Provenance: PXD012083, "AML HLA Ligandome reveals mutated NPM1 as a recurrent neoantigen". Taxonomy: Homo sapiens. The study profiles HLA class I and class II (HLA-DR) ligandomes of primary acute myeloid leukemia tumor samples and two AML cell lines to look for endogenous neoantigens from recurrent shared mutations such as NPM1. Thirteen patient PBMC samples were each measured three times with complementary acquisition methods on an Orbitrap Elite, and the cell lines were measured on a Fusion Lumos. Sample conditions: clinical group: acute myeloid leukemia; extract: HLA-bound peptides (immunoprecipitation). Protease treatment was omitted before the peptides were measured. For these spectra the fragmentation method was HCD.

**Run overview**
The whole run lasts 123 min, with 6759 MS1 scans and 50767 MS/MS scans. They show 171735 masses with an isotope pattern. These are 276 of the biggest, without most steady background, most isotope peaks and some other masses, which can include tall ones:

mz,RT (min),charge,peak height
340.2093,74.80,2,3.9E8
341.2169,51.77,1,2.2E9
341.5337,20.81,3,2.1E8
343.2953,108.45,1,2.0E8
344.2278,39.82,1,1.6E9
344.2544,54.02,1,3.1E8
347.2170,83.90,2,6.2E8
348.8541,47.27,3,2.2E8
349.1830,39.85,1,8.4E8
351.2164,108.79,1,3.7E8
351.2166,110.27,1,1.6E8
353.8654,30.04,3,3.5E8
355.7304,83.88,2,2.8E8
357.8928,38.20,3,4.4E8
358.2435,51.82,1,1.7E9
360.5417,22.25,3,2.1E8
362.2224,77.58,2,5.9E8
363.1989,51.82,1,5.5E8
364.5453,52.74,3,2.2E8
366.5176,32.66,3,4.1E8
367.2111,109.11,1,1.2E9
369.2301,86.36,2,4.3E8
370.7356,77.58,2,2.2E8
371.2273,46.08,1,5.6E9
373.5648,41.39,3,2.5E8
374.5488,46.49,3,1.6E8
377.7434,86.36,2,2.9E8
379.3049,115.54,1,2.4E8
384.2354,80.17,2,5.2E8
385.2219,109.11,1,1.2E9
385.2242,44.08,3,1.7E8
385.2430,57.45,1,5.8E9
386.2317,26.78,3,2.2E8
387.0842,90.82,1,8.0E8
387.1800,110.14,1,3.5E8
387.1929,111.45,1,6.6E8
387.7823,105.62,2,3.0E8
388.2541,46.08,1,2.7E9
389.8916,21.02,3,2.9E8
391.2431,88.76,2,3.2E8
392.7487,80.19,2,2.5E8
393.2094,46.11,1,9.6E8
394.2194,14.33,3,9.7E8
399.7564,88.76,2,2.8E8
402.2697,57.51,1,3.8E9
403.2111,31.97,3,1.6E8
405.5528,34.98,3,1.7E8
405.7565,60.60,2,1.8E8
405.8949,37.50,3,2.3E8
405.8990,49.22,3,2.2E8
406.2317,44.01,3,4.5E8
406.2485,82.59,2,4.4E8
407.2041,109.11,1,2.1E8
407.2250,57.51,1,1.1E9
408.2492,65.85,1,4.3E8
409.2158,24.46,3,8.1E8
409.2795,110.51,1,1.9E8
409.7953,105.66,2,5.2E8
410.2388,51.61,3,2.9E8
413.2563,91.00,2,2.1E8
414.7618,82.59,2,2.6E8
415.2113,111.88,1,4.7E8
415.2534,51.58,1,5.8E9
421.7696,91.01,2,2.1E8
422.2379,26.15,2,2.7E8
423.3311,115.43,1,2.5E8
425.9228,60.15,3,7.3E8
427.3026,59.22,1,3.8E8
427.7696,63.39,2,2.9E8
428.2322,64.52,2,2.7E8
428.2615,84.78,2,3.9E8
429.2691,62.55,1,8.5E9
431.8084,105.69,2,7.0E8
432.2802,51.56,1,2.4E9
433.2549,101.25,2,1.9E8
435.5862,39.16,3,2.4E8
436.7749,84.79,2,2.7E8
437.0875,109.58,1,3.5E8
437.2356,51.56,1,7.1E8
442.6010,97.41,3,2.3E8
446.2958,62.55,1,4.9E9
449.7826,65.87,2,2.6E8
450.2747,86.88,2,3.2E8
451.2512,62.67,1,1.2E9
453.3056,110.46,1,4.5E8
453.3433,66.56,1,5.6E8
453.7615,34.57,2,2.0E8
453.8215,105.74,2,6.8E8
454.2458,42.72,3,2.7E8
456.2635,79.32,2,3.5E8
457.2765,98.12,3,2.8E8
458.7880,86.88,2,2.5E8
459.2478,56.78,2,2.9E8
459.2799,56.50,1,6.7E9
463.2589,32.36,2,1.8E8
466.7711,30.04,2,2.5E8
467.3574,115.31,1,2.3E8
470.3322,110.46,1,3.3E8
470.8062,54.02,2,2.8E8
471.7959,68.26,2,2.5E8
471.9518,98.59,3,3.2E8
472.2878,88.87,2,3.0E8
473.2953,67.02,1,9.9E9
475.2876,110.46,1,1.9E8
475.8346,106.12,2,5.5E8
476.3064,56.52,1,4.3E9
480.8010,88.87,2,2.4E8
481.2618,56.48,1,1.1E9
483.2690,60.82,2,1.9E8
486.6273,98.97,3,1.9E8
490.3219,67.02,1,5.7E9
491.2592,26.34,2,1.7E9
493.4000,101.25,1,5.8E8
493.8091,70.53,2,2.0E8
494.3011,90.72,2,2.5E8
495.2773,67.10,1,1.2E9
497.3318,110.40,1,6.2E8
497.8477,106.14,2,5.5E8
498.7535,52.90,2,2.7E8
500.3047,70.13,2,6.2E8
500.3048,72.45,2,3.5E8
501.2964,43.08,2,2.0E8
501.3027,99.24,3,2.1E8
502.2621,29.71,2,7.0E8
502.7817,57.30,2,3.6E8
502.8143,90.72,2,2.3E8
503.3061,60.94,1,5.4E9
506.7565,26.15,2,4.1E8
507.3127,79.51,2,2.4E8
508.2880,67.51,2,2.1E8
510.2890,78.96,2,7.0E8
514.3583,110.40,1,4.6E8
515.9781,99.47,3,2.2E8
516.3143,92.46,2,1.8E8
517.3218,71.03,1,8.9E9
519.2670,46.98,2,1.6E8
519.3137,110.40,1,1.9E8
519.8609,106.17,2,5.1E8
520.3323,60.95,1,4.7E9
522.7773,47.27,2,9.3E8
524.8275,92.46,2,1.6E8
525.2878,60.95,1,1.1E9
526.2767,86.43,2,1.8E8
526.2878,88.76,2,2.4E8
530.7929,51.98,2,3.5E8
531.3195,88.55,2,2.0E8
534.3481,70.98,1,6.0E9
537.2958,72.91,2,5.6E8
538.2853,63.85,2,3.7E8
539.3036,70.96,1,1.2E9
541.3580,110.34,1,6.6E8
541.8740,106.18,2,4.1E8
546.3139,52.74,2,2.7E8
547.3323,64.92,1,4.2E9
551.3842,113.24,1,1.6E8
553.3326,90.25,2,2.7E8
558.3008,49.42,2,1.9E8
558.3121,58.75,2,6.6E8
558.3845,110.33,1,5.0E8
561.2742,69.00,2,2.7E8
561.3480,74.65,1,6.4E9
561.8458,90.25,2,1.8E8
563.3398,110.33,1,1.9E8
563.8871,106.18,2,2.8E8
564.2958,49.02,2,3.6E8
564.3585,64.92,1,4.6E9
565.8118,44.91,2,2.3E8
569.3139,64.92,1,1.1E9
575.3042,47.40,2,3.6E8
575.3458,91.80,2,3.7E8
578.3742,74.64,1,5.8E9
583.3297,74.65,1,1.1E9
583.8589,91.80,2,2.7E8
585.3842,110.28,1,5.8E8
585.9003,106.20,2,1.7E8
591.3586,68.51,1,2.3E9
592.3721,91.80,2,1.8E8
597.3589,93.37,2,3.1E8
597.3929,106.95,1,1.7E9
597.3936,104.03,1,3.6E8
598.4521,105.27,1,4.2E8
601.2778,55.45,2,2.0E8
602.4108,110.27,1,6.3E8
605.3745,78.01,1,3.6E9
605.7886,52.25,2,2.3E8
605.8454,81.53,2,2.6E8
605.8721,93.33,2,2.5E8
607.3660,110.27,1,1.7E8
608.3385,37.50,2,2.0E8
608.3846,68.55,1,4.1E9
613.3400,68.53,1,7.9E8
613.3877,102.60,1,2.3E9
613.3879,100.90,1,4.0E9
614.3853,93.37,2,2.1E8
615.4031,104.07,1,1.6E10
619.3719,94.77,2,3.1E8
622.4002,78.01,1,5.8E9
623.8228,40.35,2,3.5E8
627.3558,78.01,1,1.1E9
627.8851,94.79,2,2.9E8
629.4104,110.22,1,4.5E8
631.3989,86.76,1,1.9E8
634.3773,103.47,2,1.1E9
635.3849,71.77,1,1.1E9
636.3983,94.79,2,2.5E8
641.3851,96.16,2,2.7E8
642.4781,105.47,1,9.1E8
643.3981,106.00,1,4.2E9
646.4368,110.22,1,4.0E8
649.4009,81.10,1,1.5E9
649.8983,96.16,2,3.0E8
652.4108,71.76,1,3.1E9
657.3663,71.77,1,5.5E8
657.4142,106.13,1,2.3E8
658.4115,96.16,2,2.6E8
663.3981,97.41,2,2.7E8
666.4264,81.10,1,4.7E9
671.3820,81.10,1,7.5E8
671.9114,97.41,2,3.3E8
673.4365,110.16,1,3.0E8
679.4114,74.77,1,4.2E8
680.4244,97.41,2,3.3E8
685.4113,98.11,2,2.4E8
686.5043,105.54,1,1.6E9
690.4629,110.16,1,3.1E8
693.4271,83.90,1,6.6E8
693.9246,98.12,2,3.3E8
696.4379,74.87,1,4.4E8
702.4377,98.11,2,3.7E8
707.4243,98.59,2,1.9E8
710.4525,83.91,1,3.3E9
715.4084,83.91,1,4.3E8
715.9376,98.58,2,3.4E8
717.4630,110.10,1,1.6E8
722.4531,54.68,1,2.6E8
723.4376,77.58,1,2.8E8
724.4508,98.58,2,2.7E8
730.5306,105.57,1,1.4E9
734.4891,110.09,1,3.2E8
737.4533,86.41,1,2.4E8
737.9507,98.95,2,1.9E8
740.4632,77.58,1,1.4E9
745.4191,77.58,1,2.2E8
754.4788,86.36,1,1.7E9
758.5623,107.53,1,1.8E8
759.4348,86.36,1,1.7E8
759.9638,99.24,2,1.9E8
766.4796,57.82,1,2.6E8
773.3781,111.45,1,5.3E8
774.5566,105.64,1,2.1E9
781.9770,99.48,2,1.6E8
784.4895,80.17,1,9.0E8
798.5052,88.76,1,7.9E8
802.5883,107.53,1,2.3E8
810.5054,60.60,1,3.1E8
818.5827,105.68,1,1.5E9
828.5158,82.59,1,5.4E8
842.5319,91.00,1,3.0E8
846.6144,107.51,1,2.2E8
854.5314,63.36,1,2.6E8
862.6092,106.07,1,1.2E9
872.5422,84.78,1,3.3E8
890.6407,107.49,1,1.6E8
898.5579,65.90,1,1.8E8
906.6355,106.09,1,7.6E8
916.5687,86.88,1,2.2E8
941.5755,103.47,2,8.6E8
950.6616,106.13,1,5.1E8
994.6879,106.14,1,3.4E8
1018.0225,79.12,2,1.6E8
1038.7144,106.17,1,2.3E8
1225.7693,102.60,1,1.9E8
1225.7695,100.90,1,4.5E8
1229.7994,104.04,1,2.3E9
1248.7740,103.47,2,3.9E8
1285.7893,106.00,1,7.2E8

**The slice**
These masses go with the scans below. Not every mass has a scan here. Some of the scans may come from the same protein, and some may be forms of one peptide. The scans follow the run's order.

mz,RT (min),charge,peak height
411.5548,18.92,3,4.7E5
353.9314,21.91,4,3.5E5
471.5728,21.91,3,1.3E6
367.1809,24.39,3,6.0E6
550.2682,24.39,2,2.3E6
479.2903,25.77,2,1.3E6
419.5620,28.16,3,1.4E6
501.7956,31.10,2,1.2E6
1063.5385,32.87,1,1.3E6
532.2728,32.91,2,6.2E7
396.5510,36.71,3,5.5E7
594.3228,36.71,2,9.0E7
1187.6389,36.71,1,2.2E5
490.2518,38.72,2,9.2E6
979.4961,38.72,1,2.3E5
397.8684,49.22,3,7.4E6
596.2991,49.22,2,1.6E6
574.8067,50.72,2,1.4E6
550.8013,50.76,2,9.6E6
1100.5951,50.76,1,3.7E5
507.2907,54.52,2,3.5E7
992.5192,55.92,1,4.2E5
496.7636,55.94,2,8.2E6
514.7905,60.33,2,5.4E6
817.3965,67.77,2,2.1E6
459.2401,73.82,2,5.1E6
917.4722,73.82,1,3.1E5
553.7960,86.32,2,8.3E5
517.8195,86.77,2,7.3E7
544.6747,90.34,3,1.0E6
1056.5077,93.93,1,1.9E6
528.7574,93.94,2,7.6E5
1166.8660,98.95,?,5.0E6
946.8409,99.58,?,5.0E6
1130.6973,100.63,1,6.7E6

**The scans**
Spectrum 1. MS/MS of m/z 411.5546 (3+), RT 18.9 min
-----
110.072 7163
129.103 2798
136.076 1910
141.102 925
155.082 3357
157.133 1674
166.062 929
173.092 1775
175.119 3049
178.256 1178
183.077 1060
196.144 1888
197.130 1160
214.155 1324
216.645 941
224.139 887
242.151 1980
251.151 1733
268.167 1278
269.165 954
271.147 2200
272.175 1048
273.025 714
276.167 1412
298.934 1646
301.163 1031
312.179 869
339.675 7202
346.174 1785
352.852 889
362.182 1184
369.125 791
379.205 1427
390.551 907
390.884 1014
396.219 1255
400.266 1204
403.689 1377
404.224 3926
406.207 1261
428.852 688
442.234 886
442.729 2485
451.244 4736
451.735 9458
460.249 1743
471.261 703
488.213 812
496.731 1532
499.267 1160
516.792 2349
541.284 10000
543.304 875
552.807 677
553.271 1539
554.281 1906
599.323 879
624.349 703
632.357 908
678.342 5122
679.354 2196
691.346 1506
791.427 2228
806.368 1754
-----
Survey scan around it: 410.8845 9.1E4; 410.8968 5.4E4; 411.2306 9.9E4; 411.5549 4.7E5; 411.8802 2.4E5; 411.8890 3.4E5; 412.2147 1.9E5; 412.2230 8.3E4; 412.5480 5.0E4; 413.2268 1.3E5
Assigned peaks: 110.072 (H immonium), 173.092 (a2+), 175.119 (y1+), 183.077 (b2-H2O+), 214.155 (int(IQ-CO)), 242.151 (int(IQ)), 251.151 (int(IH)), 271.147 (y4++), 276.167 (y2+), 339.675 (y5++), 396.219 (y6++), 404.224 (y3+), 442.234 (b4+), 451.244 (y7-H2O++), 451.735 (y7-NH3++), 460.249 (y7++), 516.792 (y8++), 541.284 (y4+), 543.304 (y9-H2O++), 678.342 (y5+), 791.427 (y6+)
Assignment: EAIQIHHQTR
ID confidence: high, 99%
Alternative assignments: none in contention
From: GATOR1 complex protein DEPDC5 (DEPDC5, O75140)

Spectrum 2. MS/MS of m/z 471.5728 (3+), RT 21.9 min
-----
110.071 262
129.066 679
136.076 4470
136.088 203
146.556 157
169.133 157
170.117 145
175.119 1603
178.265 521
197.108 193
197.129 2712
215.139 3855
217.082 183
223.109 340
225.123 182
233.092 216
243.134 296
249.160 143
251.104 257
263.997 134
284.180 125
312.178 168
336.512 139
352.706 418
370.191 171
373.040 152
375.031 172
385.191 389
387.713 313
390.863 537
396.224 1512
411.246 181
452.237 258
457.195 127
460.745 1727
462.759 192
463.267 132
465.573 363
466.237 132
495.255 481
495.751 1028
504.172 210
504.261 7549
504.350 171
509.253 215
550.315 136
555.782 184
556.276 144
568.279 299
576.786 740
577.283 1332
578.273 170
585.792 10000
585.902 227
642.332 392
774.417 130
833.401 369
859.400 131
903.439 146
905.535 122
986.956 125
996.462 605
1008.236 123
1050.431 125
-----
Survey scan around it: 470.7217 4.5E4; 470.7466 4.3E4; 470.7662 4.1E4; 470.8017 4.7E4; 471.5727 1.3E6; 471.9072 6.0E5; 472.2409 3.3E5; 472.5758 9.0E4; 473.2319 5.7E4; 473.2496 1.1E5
Assigned peaks: 110.071 (H immonium), 136.076 (Y immonium), 175.119 (y1+), 215.139 (a2+), 217.082 (int(SE)), 223.109 (int(YS-CO)), 225.123 (b2-H2O+), 233.092 (int(YS-H2O)), 243.134 (b2+), 251.104 (int(YS)), 284.180 (y4++), 312.178 (y2+), 336.512 (y8+++), 352.706 (y5++), 387.713 (y6-NH3++), 390.863 (y9+++), 396.224 (y6++), 411.246 (y3+), 452.237 (y7-NH3++), 460.745 (y7++), 465.573 (parent-H2O+++), 495.255 (y8-H2O++), 495.751 (y8-NH3++), 504.261 (y8++), 550.315 (y4-NH3+), 576.786 (y9-H2O++), 577.283 (y9-NH3++), 585.792 (y9++), 642.332 (y10++), 774.417 (y6-NH3+)
Assignment: EIYSESHRVHR
ID confidence: high, 99%
Alternative assignments: none in contention
From: RCC1-like G exchanging factor-like protein (RCC1L, Q96I51)

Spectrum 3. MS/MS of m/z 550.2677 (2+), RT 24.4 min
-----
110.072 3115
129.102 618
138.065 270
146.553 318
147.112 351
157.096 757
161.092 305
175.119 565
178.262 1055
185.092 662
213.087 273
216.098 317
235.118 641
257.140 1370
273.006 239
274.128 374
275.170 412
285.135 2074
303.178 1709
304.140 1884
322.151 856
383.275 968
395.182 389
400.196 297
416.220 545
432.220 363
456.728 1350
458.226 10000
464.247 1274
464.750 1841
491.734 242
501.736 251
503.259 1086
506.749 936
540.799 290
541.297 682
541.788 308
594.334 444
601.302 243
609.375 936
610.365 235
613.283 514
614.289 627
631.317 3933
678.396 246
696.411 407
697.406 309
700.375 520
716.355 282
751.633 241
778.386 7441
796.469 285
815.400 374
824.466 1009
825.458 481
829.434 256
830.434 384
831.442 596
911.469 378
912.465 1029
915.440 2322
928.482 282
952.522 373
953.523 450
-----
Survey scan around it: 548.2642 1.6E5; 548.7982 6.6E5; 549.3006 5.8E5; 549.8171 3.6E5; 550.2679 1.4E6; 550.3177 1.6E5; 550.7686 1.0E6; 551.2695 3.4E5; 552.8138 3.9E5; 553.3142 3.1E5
Assigned peaks: 110.072 (H immonium), 157.096 (a2+), 175.119 (y1+), 185.092 (b2+), 235.118 (int(PH)), 257.140 (int(HF-CO)), 285.135 (int(HF)), 303.178 (y2+), 304.140 (b3-H2O+), 322.151 (b3+), 432.220 (y3+), 458.226 (y7++), 503.259 (y4+), 506.749 (y8++), 614.289 (y5-NH3+), 631.317 (y5+), 778.386 (y6+), 915.440 (y7+)
Assignment: SPHFQAEQR
ID confidence: high, 99%
Alternative assignments: none in contention
From: SUN domain-containing protein 2 (SUN2, Q9UH99)

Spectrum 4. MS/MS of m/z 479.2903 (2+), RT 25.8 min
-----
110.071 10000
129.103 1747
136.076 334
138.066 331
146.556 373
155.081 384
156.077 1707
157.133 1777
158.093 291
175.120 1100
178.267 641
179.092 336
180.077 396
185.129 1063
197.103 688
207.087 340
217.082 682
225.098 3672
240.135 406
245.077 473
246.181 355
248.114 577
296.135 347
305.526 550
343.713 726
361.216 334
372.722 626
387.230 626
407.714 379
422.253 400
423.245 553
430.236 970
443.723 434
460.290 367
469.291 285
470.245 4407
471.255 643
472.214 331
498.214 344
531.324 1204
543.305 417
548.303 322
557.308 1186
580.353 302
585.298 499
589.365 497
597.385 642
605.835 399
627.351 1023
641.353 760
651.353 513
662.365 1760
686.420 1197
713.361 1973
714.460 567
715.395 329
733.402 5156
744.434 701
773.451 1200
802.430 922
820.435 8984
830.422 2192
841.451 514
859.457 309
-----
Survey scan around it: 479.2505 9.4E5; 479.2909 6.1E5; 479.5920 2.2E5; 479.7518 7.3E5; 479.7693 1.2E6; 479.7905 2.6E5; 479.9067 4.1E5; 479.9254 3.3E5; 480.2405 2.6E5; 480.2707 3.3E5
Assigned peaks: no ion series assigned
Assignment: not identified
Seems to contain ions of: HSAMAVVSR [z=2] - 175.120 (y1+), 225.098 (b2+), 296.135 (b3+), 361.216 (y3+), 460.290 (y4+), 498.214 (b5+), 531.324 (y5+), 662.365 (y6+), 733.402 (y7+), 820.435 (y8+)

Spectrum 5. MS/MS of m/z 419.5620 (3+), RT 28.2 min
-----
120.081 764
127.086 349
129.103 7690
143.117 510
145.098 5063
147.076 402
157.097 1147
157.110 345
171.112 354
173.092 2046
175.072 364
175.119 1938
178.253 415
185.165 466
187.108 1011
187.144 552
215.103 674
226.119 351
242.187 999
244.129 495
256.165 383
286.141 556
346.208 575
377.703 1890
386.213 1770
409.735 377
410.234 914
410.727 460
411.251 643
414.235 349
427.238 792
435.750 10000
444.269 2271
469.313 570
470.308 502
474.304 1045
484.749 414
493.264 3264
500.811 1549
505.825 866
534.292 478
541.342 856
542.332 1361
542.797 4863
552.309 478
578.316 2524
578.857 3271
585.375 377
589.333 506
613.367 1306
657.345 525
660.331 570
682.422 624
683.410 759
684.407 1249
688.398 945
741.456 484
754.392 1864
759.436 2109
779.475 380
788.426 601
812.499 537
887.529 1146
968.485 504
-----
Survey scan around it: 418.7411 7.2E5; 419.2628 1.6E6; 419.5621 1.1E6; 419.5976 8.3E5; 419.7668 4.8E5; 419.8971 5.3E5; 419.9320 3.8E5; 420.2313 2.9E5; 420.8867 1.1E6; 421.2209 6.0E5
Assigned peaks: 143.117 (int(AV-CO)), 145.098 (a2+), 157.110 (y1-H2O+), 171.112 (int(AV)), 173.092 (b2+), 175.119 (y1+), 187.108 (int(VD-CO)), 215.103 (int(VD)), 286.141 (int(AVD)), 377.703 (y6-NH3++), 386.213 (y6++), 427.238 (y7-NH3++), 435.750 (y7++), 484.749 (y8-NH3++), 493.264 (y8++), 542.797 (y9++), 578.316 (y10++), 657.345 (y5-NH3+), 754.392 (y6-NH3+), 968.485 (y8-NH3+)
Assignment: TAVDVPTRQNR
ID confidence: high, 99%
Alternative assignments: none in contention
From: NADH dehydrogenase [ubiquinone] iron-sulfur protein 3, mitochondrial (NDUFS3, O75489)

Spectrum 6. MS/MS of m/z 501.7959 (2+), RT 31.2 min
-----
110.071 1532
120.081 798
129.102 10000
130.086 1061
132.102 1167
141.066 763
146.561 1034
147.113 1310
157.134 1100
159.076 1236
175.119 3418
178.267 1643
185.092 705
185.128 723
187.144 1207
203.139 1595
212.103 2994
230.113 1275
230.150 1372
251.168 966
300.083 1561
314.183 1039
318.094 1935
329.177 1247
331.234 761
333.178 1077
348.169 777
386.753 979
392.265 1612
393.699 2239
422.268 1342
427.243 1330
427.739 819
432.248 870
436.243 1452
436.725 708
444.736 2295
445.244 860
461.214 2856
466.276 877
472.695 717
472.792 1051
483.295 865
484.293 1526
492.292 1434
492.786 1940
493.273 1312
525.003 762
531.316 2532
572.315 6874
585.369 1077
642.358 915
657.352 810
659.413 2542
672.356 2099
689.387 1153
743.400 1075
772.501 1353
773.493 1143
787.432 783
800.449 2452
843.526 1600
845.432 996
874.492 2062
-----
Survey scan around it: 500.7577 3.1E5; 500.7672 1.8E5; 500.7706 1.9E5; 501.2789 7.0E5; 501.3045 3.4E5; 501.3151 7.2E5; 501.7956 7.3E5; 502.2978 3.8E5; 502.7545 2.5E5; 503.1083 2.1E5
Assigned peaks: 132.102 (y1+), 185.128 (y2-H2O+), 203.139 (y2+), 230.150 (b2+), 331.234 (y3+), 427.243 (b8-H2O++), 427.739 (b8-NH3++), 436.243 (b8++), 492.786 (parent-H2O++), 531.316 (y5+), 672.356 (b6+), 800.449 (b7+), 874.492 (y8+)
Assignment: KTIEEAKAI
ID confidence: fairly high, 90%
Alternative assignments: KLAEETKAL - very low, 10%
From: Cilia- and flagella-associated protein 298 (CFAP298, P57076)

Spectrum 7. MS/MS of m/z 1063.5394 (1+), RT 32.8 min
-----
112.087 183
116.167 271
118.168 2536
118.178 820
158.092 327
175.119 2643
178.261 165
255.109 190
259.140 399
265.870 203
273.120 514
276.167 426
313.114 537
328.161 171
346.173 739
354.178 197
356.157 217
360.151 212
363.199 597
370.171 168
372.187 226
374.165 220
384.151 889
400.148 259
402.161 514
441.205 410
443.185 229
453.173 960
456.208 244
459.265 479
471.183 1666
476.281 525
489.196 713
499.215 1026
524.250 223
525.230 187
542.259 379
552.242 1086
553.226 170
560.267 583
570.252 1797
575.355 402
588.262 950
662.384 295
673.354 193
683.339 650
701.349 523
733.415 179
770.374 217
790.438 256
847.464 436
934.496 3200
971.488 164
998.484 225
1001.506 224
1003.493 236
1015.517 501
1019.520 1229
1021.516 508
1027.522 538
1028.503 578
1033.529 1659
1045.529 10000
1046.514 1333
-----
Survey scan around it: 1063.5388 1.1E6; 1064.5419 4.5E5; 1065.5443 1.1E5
Assigned peaks: 112.087 (R-NH3 immonium), 175.119 (y1+), 273.120 (int(SGGA)), 276.167 (y2+), 363.199 (y3+), 374.165 (a5+), 384.151 (b5-H2O+), 402.161 (b5+), 471.183 (b6-H2O+), 476.281 (y4+), 489.196 (b6+), 560.267 (a7+), 570.252 (b7-H2O+), 575.355 (y5+), 588.262 (b7+), 662.384 (y6+), 673.354 (a8+), 683.339 (b8-H2O+), 701.349 (b8+), 733.415 (y7+), 770.374 (b9-H2O+), 790.438 (y8+), 847.464 (y9+), 934.496 (y10+), 1045.529 (parent-H2O+), 1046.514 (parent-NH3+)
Assignment: ESGGASVISTR
ID confidence: high, 99%
Alternative assignments: none in contention
From: SUN domain-containing protein 2 (SUN2, Q9UH99)

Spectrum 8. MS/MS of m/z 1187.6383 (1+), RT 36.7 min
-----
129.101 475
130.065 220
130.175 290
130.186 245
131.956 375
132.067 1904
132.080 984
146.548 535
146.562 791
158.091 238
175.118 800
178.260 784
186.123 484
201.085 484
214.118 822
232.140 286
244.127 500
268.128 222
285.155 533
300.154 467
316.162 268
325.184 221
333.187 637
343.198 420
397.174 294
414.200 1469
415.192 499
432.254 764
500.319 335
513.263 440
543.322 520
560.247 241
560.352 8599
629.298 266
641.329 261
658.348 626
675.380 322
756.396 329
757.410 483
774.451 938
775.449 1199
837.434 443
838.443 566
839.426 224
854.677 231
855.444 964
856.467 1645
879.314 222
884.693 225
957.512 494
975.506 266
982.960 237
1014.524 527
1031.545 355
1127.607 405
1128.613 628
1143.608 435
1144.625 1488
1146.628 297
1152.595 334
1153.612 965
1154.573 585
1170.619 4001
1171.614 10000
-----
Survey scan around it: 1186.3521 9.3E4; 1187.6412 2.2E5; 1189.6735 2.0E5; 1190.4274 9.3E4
Assigned peaks: 175.118 (y1+), 186.123 (a2+), 201.085 (int(AE)), 214.118 (b2+), 232.140 (y2+), 244.127 (int(DK)), 285.155 (b3+), 300.154 (int(VAE)), 333.187 (y3+), 343.198 (int(VDK)), 414.200 (b4+), 432.254 (y4+), 513.263 (b5+), 543.322 (y5-NH3+), 560.352 (y5+), 658.348 (y6-NH3+), 675.380 (y6+), 756.396 (b7+), 757.410 (y7-NH3+), 774.451 (y7+), 837.434 (b8-H2O+), 838.443 (b8-NH3+), 855.444 (b8+), 957.512 (y9-NH3+), 1170.619 (parent-NH3+)
Assignment: NVAEVDKVTGR
ID confidence: high, 99%
Alternative assignments: none in contention
From: Small ribosomal subunit protein eS21 (RPS21, P63220)

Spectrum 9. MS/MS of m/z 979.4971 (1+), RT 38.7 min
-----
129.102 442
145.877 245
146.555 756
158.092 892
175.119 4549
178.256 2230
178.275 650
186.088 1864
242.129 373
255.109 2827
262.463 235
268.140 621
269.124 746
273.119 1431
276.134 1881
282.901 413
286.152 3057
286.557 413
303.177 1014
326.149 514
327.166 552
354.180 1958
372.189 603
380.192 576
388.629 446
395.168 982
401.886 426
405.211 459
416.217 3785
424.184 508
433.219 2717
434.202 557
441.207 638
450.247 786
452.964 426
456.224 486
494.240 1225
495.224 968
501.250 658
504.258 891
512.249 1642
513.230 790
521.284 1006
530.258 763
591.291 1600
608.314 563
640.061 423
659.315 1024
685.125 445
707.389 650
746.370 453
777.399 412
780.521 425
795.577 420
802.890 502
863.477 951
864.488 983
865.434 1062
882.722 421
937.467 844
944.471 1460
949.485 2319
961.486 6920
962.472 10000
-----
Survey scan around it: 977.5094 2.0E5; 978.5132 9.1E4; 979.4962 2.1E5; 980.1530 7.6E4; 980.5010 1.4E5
Assigned peaks: 158.092 (a2+), 175.119 (y1+), 186.088 (b2+), 273.119 (b3+), 276.134 (int(FQ)), 303.177 (y2+), 354.180 (b4-H2O+), 372.189 (b4+), 405.211 (int(VSAF)), 434.202 (int(SAFQ)), 441.207 (b5-H2O+), 450.247 (y3+), 504.258 (y4-NH3+), 512.249 (b6-H2O+), 513.230 (b6-NH3+), 521.284 (y4+), 530.258 (b6+), 591.291 (y5-NH3+), 608.314 (y5+), 659.315 (b7-H2O+), 707.389 (y6+), 777.399 (y7-NH3+), 961.486 (parent-H2O+), 962.472 (parent-NH3+)
Assignment: NASVSAFQR
ID confidence: high, 99%
Alternative assignments: none in contention
From: V-type proton ATPase 116 kDa subunit a 3 (TCIRG1, Q13488)

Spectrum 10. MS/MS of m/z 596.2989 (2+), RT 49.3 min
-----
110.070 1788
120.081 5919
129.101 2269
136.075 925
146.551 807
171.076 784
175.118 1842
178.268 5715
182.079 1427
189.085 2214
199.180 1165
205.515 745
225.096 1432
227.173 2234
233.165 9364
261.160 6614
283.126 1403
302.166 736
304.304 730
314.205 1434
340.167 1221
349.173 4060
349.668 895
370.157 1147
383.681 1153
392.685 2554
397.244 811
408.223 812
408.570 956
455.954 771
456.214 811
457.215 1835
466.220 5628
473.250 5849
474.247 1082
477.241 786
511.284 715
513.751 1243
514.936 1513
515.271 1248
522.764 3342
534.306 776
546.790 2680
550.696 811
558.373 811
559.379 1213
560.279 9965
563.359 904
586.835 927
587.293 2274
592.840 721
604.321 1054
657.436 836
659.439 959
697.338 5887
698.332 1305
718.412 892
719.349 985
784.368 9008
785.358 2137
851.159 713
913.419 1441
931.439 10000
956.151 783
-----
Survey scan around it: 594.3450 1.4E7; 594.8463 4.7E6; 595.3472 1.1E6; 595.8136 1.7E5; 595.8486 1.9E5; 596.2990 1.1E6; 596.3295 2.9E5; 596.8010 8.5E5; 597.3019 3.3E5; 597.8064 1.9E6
Assigned peaks: 110.070 (H immonium), 120.081 (F immonium), 175.118 (y1+), 225.096 (int(SH)), 233.165 (a2+), 261.160 (b2+), 340.167 (y6-H2O++), 349.173 (y6++), 383.681 (y7-H2O++), 392.685 (y7++), 408.223 (b3+), 456.214 (y4-NH3+), 457.215 (y8-H2O++), 466.220 (y8++), 473.250 (y4+), 522.764 (y9++), 560.279 (y5+), 587.293 (parent-H2O++), 697.338 (y6+), 719.349 (b6+), 784.368 (y7+), 913.419 (y8-H2O+), 931.439 (y8+)
Assignment: FLFSHSPSNR
ID confidence: high, 99%
Alternative assignments: none in contention
From: V-type proton ATPase 116 kDa subunit a 3 (TCIRG1, Q13488)

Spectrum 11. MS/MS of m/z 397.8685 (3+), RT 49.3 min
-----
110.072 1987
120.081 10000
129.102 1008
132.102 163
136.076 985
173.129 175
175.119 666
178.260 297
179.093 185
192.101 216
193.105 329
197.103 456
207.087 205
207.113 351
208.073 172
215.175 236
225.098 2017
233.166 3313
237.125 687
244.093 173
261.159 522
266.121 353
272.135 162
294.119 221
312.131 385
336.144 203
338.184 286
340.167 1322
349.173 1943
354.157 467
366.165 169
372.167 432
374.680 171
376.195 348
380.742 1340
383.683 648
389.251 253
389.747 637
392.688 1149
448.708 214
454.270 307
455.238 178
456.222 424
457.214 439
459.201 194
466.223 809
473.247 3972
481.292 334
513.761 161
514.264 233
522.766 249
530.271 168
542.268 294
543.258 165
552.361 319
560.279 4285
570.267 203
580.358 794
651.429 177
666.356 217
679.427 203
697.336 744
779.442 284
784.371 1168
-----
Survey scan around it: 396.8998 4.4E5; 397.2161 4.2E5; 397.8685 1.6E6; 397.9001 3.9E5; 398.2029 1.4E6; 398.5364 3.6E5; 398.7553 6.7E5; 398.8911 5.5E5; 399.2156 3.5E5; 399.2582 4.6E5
The same neutral mass as scan 10, in a different charge state and at about the same time. The peaks in common include scan 10's y4+, y5+, y6+, y6++, y7+, y7++, y8++ and y9++.
Assigned peaks: 110.072 (H immonium), 120.081 (F immonium), 175.119 (y1+), 197.103 (int(SH-CO)), 207.087 (int(SH-H2O)), 225.098 (int(SH)), 233.166 (a2+), 237.125 (y4++), 261.159 (b2+), 272.135 (y2-NH3+), 294.119 (int(SHS-H2O)), 312.131 (int(SHS)), 340.167 (y6-H2O++), 349.173 (y6++), 354.157 (int(FSH-H2O)), 372.167 (int(FSH)), 376.195 (y3+), 383.683 (y7-H2O++), 392.688 (y7++), 455.238 (y4-H2O+), 456.222 (y4-NH3+), 457.214 (y8-H2O++), 459.201 (int(FSHS)), 466.223 (y8++), 473.247 (y4+), 513.761 (y9-H2O++), 522.766 (y9++), 542.268 (y5-H2O+), 543.258 (y5-NH3+), 560.279 (y5+), 697.336 (y6+), 784.371 (y7+)
Assignment: FLFSHSPSNR
ID confidence: high, 99%
Alternative assignments: none in contention
From: V-type proton ATPase 116 kDa subunit a 3 (TCIRG1, Q13488)

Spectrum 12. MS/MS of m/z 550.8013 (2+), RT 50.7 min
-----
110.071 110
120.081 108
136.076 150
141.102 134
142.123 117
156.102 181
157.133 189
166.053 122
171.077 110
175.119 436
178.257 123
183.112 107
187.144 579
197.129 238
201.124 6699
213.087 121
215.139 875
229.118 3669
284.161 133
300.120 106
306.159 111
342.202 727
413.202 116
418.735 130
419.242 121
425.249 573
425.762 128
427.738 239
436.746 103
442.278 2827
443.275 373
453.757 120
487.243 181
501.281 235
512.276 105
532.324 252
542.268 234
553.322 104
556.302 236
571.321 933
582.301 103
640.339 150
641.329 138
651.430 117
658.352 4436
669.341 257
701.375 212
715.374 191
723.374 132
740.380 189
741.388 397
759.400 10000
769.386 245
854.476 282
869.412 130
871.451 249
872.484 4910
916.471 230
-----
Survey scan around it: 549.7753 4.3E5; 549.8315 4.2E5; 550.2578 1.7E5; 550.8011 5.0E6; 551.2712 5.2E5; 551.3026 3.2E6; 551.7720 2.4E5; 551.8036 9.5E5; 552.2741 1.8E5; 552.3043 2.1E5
Assigned peaks: 175.119 (y1+), 187.144 (int(IT-CO)), 197.129 (int(PV)), 201.124 (a2+), 215.139 (int(IT)), 229.118 (b2+), 342.202 (b3+), 413.202 (int(SEPV)), 425.249 (y4-NH3+), 427.738 (y8-H2O++), 436.746 (y8++), 442.278 (y4+), 512.276 (b5-H2O+), 571.321 (y5+), 640.339 (y6-H2O+), 641.329 (y6-NH3+), 658.352 (y6+), 741.388 (y7-H2O+), 759.400 (y7+), 854.476 (y8-H2O+), 872.484 (y8+)
Assignment: DIITSEPVAR
ID confidence: high, 99%
Alternative assignments: none in contention
From: BAH and coiled-coil domain-containing protein 1 (BAHCC1, Q9P281)

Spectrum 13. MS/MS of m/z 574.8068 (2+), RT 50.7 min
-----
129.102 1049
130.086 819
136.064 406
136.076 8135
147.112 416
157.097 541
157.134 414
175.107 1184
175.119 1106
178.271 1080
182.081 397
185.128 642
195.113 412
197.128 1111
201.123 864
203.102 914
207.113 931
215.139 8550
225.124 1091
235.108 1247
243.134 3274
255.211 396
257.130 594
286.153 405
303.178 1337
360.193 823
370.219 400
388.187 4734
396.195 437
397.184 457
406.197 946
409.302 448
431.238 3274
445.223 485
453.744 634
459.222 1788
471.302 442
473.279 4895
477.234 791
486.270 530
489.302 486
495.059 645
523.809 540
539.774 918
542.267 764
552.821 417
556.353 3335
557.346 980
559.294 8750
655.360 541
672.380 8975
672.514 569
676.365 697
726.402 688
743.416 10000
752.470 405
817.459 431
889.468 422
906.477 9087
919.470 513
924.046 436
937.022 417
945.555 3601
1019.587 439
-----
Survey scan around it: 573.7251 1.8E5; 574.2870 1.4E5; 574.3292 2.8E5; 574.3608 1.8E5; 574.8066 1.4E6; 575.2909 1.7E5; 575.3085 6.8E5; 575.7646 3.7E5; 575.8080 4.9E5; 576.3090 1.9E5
Assigned peaks: 136.076 (Y immonium), 157.134 (int(AL-CO)), 175.119 (y1+), 185.128 (int(AL)), 207.113 (int(YA-CO)), 215.139 (a2+), 225.124 (b2-H2O+), 235.108 (int(YA)), 243.134 (b2+), 286.153 (y2-NH3+), 303.178 (y2+), 388.187 (b3-H2O+), 406.197 (b3+), 431.238 (y3+), 453.744 (y7++), 459.222 (b4-H2O+), 477.234 (b4+), 542.267 (y4-NH3+), 559.294 (y4+), 672.380 (y5+), 743.416 (y6+), 906.477 (y7+)
Assignment: ELYALQQQR
ID confidence: high, 99%
Alternative assignments: none in contention
From: BAH and coiled-coil domain-containing protein 1 (BAHCC1, Q9P281)

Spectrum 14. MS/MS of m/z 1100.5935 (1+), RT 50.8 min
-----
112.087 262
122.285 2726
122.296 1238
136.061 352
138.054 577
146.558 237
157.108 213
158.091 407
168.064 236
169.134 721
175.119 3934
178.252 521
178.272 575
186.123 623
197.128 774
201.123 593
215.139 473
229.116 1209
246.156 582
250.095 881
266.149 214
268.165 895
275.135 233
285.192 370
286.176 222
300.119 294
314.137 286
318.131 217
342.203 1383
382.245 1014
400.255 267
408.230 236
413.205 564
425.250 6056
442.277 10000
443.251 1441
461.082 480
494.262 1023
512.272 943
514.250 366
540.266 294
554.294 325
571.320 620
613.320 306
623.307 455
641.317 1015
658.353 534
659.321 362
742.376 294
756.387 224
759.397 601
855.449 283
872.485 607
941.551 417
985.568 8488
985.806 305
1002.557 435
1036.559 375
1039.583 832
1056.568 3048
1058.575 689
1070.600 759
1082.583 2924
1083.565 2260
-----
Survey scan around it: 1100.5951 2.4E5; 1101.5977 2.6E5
The same neutral mass as scan 12, in a different charge state and at about the same time. The peaks in common include that scan's b2+, b3+, y1+, y4+, y5+, y6+, y7+ and y8+.
Assigned peaks: 112.087 (R-NH3 immonium), 157.108 (y1-H2O+), 169.134 (int(PV-CO)), 175.119 (y1+), 197.128 (int(PV)), 201.123 (a2+), 215.139 (int(IT)), 229.116 (b2+), 246.156 (y2+), 268.165 (int(PVA)), 300.119 (int(TSE-H2O)), 314.137 (int(SEP)), 318.131 (int(TSE)), 342.203 (b3+), 413.205 (int(SEPV)), 442.277 (y4+), 443.251 (b4+), 512.272 (b5-H2O+), 554.294 (y5-NH3+), 571.320 (y5+), 641.317 (b6-H2O+), 658.353 (y6+), 659.321 (b6+), 742.376 (y7-NH3+), 759.397 (y7+), 855.449 (b8+), 872.485 (y8+), 985.568 (y9+), 1082.583 (parent-H2O+), 1083.565 (parent-NH3+)
Assignment: DIITSEPVAR
ID confidence: high, 99%
Alternative assignments: none in contention
From: BAH and coiled-coil domain-containing protein 1 (BAHCC1, Q9P281)

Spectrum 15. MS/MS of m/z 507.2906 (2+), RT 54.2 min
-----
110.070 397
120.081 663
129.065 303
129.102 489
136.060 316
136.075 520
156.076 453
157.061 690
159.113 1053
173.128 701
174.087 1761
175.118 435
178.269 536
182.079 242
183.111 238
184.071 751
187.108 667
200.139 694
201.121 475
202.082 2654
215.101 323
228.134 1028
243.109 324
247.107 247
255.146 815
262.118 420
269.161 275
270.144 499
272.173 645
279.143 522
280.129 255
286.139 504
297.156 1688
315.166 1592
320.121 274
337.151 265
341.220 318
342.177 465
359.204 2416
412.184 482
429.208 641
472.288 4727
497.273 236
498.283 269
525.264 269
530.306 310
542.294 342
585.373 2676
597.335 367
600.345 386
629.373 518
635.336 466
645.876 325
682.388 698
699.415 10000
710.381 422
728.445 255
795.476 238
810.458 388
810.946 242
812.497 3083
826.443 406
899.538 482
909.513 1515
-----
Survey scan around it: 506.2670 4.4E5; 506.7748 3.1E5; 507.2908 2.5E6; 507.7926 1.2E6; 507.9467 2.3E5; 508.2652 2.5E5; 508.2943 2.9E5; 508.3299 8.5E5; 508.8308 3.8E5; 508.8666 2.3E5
Assigned peaks: 173.128 (int(SI-CO)), 174.087 (a2+), 175.118 (y1+), 183.111 (int(SI-H2O)), 184.071 (b2-H2O+), 201.121 (int(SI)), 202.082 (b2+), 228.134 (y4-NH3++), 255.146 (y2-NH3+), 272.173 (y2+), 297.156 (b3-H2O+), 315.166 (b3+), 341.220 (int(INI)), 342.177 (y3-NH3+), 359.204 (y3+), 412.184 (b4-NH3+), 429.208 (b4+), 472.288 (y4+), 498.283 (parent-H2O++), 525.264 (b5-NH3+), 542.294 (b5+), 585.373 (y5+), 682.388 (y6-NH3+), 699.415 (y6+), 795.476 (y7-NH3+), 812.497 (y7+), 899.538 (y8+)
Assignment: NSINIISPR
ID confidence: high, 99%
Alternative assignments: none in contention
From: CD180 antigen (CD180, Q99467)

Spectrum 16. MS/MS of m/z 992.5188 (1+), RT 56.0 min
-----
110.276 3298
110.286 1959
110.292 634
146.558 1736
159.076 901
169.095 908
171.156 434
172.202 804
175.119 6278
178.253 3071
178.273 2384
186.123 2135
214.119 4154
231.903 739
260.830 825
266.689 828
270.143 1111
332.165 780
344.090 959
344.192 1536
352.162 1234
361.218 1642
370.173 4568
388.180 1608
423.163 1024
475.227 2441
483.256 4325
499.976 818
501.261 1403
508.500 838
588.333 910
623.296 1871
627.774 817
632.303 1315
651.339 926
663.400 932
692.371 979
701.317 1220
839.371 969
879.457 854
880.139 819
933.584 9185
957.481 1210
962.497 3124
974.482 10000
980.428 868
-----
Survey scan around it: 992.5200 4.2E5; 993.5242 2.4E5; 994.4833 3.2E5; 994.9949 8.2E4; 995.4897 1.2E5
Assigned peaks: 175.119 (y1+), 186.123 (a2+), 214.119 (b2+), 361.218 (y3+), 370.173 (b4-H2O+), 388.180 (b4+), 475.227 (y4-NH3+), 483.256 (b5-H2O+), 501.261 (b5+), 632.303 (b6+), 692.371 (y6+), 701.317 (b7-H2O+)
Assignment: NVSSIMSVR
ID confidence: high, 99%
Alternative assignments: none in contention
From: Carbonyl reductase [NADPH] 1 (CBR1, P16152)

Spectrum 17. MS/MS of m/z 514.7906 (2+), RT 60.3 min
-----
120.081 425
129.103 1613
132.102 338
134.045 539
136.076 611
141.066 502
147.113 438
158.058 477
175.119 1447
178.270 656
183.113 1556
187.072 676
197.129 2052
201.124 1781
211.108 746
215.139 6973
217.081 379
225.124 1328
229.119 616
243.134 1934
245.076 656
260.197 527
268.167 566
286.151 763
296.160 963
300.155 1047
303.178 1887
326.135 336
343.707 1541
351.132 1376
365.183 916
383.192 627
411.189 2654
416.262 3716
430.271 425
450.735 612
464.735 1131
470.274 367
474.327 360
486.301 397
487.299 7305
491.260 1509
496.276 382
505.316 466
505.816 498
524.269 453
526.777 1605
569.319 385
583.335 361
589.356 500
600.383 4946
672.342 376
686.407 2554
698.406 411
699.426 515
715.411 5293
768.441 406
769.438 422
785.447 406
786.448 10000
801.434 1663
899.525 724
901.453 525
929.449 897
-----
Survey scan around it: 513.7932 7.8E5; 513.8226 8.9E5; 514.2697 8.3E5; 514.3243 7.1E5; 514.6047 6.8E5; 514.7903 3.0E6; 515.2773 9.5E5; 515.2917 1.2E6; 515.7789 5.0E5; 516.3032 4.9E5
Assigned peaks: 175.119 (y1+), 187.072 (int(AD)), 215.139 (a2+), 225.124 (b2-H2O+), 243.134 (b2+), 286.151 (y2-NH3+), 296.160 (b3-H2O+), 300.155 (int(LAD)), 303.178 (y2+), 411.189 (b4-H2O+), 416.262 (y3+), 470.274 (y4-NH3+), 487.299 (y4+), 524.269 (b5-H2O+), 600.383 (y5+), 715.411 (y6+), 768.441 (y7-H2O+), 786.448 (y7+), 899.525 (y8+)
Assignment: ELADLAIQR
ID confidence: high, 99%
Alternative assignments: none in contention
From: BAH and coiled-coil domain-containing protein 1 (BAHCC1, Q9P281)
Probably mixed in: EVDPDTILK [z=2] - 147.113 (y1+), 229.119 (b2+), 260.197 (y2+), 474.327 (y4+), 589.356 (y5+), 686.407 (y6+), 801.434 (y7+)

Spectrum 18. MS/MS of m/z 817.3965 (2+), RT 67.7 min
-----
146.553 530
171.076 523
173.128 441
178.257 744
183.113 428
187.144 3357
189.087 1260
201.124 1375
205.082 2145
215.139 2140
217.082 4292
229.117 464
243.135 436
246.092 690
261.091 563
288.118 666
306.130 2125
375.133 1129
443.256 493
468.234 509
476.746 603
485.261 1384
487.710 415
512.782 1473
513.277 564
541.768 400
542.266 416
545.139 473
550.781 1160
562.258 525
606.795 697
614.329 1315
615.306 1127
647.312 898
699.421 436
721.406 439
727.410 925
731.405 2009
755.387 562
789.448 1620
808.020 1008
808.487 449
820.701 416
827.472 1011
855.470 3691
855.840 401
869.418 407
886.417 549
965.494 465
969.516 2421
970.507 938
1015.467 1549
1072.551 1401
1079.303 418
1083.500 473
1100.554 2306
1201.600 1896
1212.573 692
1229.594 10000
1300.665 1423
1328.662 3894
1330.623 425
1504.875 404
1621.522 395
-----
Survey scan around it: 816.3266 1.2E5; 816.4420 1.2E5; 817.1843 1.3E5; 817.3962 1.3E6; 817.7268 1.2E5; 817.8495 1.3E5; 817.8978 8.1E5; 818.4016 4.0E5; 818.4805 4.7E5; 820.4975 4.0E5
Assigned peaks: 173.128 (int(VT-CO)), 183.113 (int(VT-H2O)), 187.144 (a2+), 189.087 (int(TD-CO)), 201.124 (int(VT)), 205.082 (y2+), 215.139 (b2+), 217.082 (int(TD)), 229.117 (int(EV)), 243.135 (int(LE)), 246.092 (int(NM)), 261.091 (int(ME)), 288.118 (y3-H2O+), 306.130 (y3+), 375.133 (int(NME)), 476.746 (b8-NH3++), 485.261 (b8++), 513.277 (int(LENR)), 542.266 (b9-NH3++), 550.781 (b9++), 606.795 (b10-NH3++), 614.329 (b5+), 615.306 (b10++), 699.421 (a6+), 727.410 (b6+), 827.472 (a7+), 855.470 (b7+), 969.516 (b8+), 1100.554 (b9+), 1201.600 (a10+), 1212.573 (b10-NH3+), 1229.594 (b10+), 1300.665 (a11+), 1328.662 (b11+)
Assignment: TLENRLQNMEVTDA
ID confidence: high, 99%
Alternative assignments: none in contention
From: Serine--tRNA ligase, cytoplasmic (SARS1, P49591)

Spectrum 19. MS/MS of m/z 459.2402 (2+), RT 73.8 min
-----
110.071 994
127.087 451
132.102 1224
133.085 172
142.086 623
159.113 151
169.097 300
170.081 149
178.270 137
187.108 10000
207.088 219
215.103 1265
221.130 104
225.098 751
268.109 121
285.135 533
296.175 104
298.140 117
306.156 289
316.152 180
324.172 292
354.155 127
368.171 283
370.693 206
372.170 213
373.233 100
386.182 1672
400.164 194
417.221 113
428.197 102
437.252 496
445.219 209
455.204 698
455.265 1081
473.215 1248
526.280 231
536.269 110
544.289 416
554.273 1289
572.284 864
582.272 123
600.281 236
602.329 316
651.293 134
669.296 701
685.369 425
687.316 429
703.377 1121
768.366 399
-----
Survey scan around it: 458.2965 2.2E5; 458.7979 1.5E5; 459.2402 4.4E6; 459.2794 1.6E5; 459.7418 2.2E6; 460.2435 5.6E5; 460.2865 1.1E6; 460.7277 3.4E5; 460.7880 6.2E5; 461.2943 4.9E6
Assigned peaks: 110.071 (H immonium), 132.102 (y1+), 187.108 (a2+), 207.088 (int(HS-H2O)), 215.103 (b2+), 225.098 (int(HS)), 285.135 (int(FH)), 298.140 (b3-H2O+), 316.152 (b3+), 354.155 (int(FHS-H2O)), 368.171 (int(TFH-H2O)), 372.170 (int(FHS)), 386.182 (int(TFH)), 437.252 (y4-H2O+), 455.265 (y4+), 473.215 (int(TFHS)), 572.284 (a5+), 582.272 (b5-H2O+), 600.281 (b5+), 602.329 (y5+), 669.296 (b6-H2O+), 685.369 (y6-H2O+), 687.316 (b6+), 703.377 (y6+), 768.366 (b7-H2O+)
Assignment: DVTFHSVL
ID confidence: high, 99%
Alternative assignments: none in contention
From: NEDD4-binding protein 2-like 1 (N4BP2L1, Q5TBK1)

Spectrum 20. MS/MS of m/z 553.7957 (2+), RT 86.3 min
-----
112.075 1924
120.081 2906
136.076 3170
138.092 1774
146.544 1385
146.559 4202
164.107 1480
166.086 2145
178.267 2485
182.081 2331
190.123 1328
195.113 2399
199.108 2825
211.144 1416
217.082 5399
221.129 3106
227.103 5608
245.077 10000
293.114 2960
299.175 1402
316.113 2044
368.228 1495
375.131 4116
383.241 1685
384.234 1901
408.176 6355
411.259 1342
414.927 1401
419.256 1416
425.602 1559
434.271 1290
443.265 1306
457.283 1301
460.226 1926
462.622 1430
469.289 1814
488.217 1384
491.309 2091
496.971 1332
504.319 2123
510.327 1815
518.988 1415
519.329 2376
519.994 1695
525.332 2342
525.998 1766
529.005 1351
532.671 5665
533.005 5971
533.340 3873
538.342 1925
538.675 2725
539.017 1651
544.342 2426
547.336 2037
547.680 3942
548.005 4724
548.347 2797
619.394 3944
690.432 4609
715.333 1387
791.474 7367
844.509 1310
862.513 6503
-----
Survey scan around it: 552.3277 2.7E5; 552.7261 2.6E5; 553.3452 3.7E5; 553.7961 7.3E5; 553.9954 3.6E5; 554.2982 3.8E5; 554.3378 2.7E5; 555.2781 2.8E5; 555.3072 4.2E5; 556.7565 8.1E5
Assigned peaks: 120.081 (F immonium), 166.086 (y1+), 217.082 (a2+), 245.077 (b2+), 316.113 (b3+), 548.347 (y4+), 619.394 (y5+), 690.432 (y6+), 715.333 (b7+), 791.474 (y7+), 844.509 (y8-H2O+), 862.513 (y8+)
Assignment: DEATAARLLF
ID confidence: high, 99%
Alternative assignments: none in contention
From: Deoxycytidylate deaminase (DCTD, P32321)

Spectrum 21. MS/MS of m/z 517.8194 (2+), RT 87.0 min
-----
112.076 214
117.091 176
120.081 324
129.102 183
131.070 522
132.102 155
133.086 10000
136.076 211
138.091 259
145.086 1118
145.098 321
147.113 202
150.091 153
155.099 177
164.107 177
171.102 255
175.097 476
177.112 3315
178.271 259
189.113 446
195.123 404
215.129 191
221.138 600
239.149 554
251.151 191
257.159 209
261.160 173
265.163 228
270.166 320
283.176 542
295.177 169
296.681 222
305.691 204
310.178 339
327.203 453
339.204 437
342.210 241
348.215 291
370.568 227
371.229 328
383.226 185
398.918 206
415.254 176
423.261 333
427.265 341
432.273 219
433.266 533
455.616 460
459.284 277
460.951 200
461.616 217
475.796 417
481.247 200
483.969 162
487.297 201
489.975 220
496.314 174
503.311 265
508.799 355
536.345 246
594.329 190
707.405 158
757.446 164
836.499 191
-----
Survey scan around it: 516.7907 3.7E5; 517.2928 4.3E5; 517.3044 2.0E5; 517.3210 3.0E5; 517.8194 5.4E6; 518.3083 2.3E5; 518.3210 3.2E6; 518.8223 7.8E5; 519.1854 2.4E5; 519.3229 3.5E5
Assigned peaks: no ion series assigned
Assignment: unidentified

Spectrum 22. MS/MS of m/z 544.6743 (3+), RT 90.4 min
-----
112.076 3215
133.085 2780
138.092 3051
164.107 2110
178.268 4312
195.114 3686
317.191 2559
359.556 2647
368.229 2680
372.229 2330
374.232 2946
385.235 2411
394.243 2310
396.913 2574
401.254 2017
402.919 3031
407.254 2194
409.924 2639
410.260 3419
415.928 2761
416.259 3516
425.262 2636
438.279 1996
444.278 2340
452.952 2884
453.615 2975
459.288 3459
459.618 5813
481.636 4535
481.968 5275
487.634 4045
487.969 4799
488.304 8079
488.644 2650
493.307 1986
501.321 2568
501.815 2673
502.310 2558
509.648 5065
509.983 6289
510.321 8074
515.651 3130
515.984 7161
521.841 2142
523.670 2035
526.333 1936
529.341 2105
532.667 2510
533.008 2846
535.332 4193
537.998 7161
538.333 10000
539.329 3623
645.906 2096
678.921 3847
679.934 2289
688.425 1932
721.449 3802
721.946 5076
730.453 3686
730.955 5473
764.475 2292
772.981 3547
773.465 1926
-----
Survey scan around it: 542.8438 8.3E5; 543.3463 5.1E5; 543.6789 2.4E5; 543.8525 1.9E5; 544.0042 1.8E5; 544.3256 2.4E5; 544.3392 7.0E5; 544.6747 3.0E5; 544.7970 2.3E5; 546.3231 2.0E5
Assigned peaks: no ion series assigned
Assignment: no confident match

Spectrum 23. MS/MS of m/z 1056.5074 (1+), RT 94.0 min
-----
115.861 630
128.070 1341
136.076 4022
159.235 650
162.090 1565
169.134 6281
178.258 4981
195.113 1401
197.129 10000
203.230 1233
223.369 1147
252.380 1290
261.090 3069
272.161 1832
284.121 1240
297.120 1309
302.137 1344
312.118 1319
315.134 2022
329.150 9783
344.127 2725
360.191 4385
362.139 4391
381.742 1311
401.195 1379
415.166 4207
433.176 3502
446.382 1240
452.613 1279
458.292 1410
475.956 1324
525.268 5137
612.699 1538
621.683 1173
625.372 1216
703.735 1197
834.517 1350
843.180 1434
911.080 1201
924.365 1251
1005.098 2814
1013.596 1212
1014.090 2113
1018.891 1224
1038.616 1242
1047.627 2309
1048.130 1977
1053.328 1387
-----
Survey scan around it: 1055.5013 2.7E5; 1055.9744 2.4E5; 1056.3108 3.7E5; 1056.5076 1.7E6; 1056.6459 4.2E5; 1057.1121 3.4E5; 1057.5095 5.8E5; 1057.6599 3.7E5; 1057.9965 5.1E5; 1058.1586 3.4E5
Assigned peaks: 136.076 (Y immonium), 261.090 (b2+), 272.161 (int(TAV)), 302.137 (int(ETA)), 329.150 (y2+), 360.191 (int(PVY)), 362.139 (b3+), 415.166 (b4-H2O+), 433.176 (b4+), 525.268 (y4+)
Assignment: METAVPVYF
ID confidence: high, 99%
Alternative assignments: none in contention
From: BOS complex subunit NCLN (NCLN, Q969V3)

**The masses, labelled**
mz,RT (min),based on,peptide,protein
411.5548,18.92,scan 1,EAIQIHHQTR,DEPDC5
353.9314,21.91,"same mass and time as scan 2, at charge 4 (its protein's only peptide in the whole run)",EIYSESHRVHR,RCC1L (rests on one peptide)
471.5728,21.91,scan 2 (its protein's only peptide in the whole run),EIYSESHRVHR,RCC1L (rests on one peptide)
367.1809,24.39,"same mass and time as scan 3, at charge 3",SPHFQAEQR,SUN2
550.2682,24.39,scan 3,SPHFQAEQR,SUN2
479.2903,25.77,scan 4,unlabelled,-
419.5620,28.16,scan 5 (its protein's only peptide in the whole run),TAVDVPTRQNR,NDUFS3 (rests on one peptide)
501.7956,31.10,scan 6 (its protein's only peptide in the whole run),KTIEEAKAI,CFAP298 (rests on one peptide)
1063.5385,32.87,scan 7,ESGGASVISTR,SUN2
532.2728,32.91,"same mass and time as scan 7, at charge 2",ESGGASVISTR,SUN2
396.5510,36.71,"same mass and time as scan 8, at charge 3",NVAEVDKVTGR,RPS21
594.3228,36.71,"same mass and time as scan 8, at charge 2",NVAEVDKVTGR,RPS21
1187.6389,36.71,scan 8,NVAEVDKVTGR,RPS21
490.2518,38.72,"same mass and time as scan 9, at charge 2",NASVSAFQR,TCIRG1
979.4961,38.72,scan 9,NASVSAFQR,TCIRG1
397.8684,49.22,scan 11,FLFSHSPSNR,TCIRG1
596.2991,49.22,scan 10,FLFSHSPSNR,TCIRG1
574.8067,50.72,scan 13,ELYALQQQR,BAHCC1
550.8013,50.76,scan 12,DIITSEPVAR,BAHCC1
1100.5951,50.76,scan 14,DIITSEPVAR,BAHCC1
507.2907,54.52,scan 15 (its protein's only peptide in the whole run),NSINIISPR,CD180 (rests on one peptide)
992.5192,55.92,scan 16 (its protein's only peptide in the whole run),NVSSIMSVR,CBR1 (rests on one peptide)
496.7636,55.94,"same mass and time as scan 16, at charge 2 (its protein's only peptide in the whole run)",NVSSIMSVR,CBR1 (rests on one peptide)
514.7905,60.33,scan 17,ELADLAIQR,BAHCC1
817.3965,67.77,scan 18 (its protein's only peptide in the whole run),TLENRLQNMEVTDA,SARS1 (rests on one peptide)
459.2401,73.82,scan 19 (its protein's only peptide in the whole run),DVTFHSVL,N4BP2L1 (rests on one peptide)
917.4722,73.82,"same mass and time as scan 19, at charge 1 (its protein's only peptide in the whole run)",DVTFHSVL,N4BP2L1 (rests on one peptide)
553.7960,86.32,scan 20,DEATAARLLF,DCTD
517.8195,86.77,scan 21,"probably an ethoxylated polymer, one of a series with steps of C2H4O",-
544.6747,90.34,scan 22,unlabelled,-
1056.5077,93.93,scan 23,METAVPVYF,NCLN
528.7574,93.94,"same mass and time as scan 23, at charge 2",METAVPVYF,NCLN
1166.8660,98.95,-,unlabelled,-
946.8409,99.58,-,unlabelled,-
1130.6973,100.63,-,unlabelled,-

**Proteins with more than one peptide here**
- Scans 3 and 7: 2 peptides of SUN domain-containing protein 2 (SUN2, Q9UH99). These scans cover residues 267-275 and 552-562 of its 717 residues.
- Scans 9, 10 and 11: 2 peptides of V-type proton ATPase 116 kDa subunit a 3 (TCIRG1, Q13488). These scans cover residues 41-49 and 614-623 of its 830 residues.
- Scans 12, 13, 14 and 17: 3 peptides of BAH and coiled-coil domain-containing protein 1 (BAHCC1, Q9P281). These scans cover residues 932-940, 1048-1057 and 1340-1348 of its 2639 residues.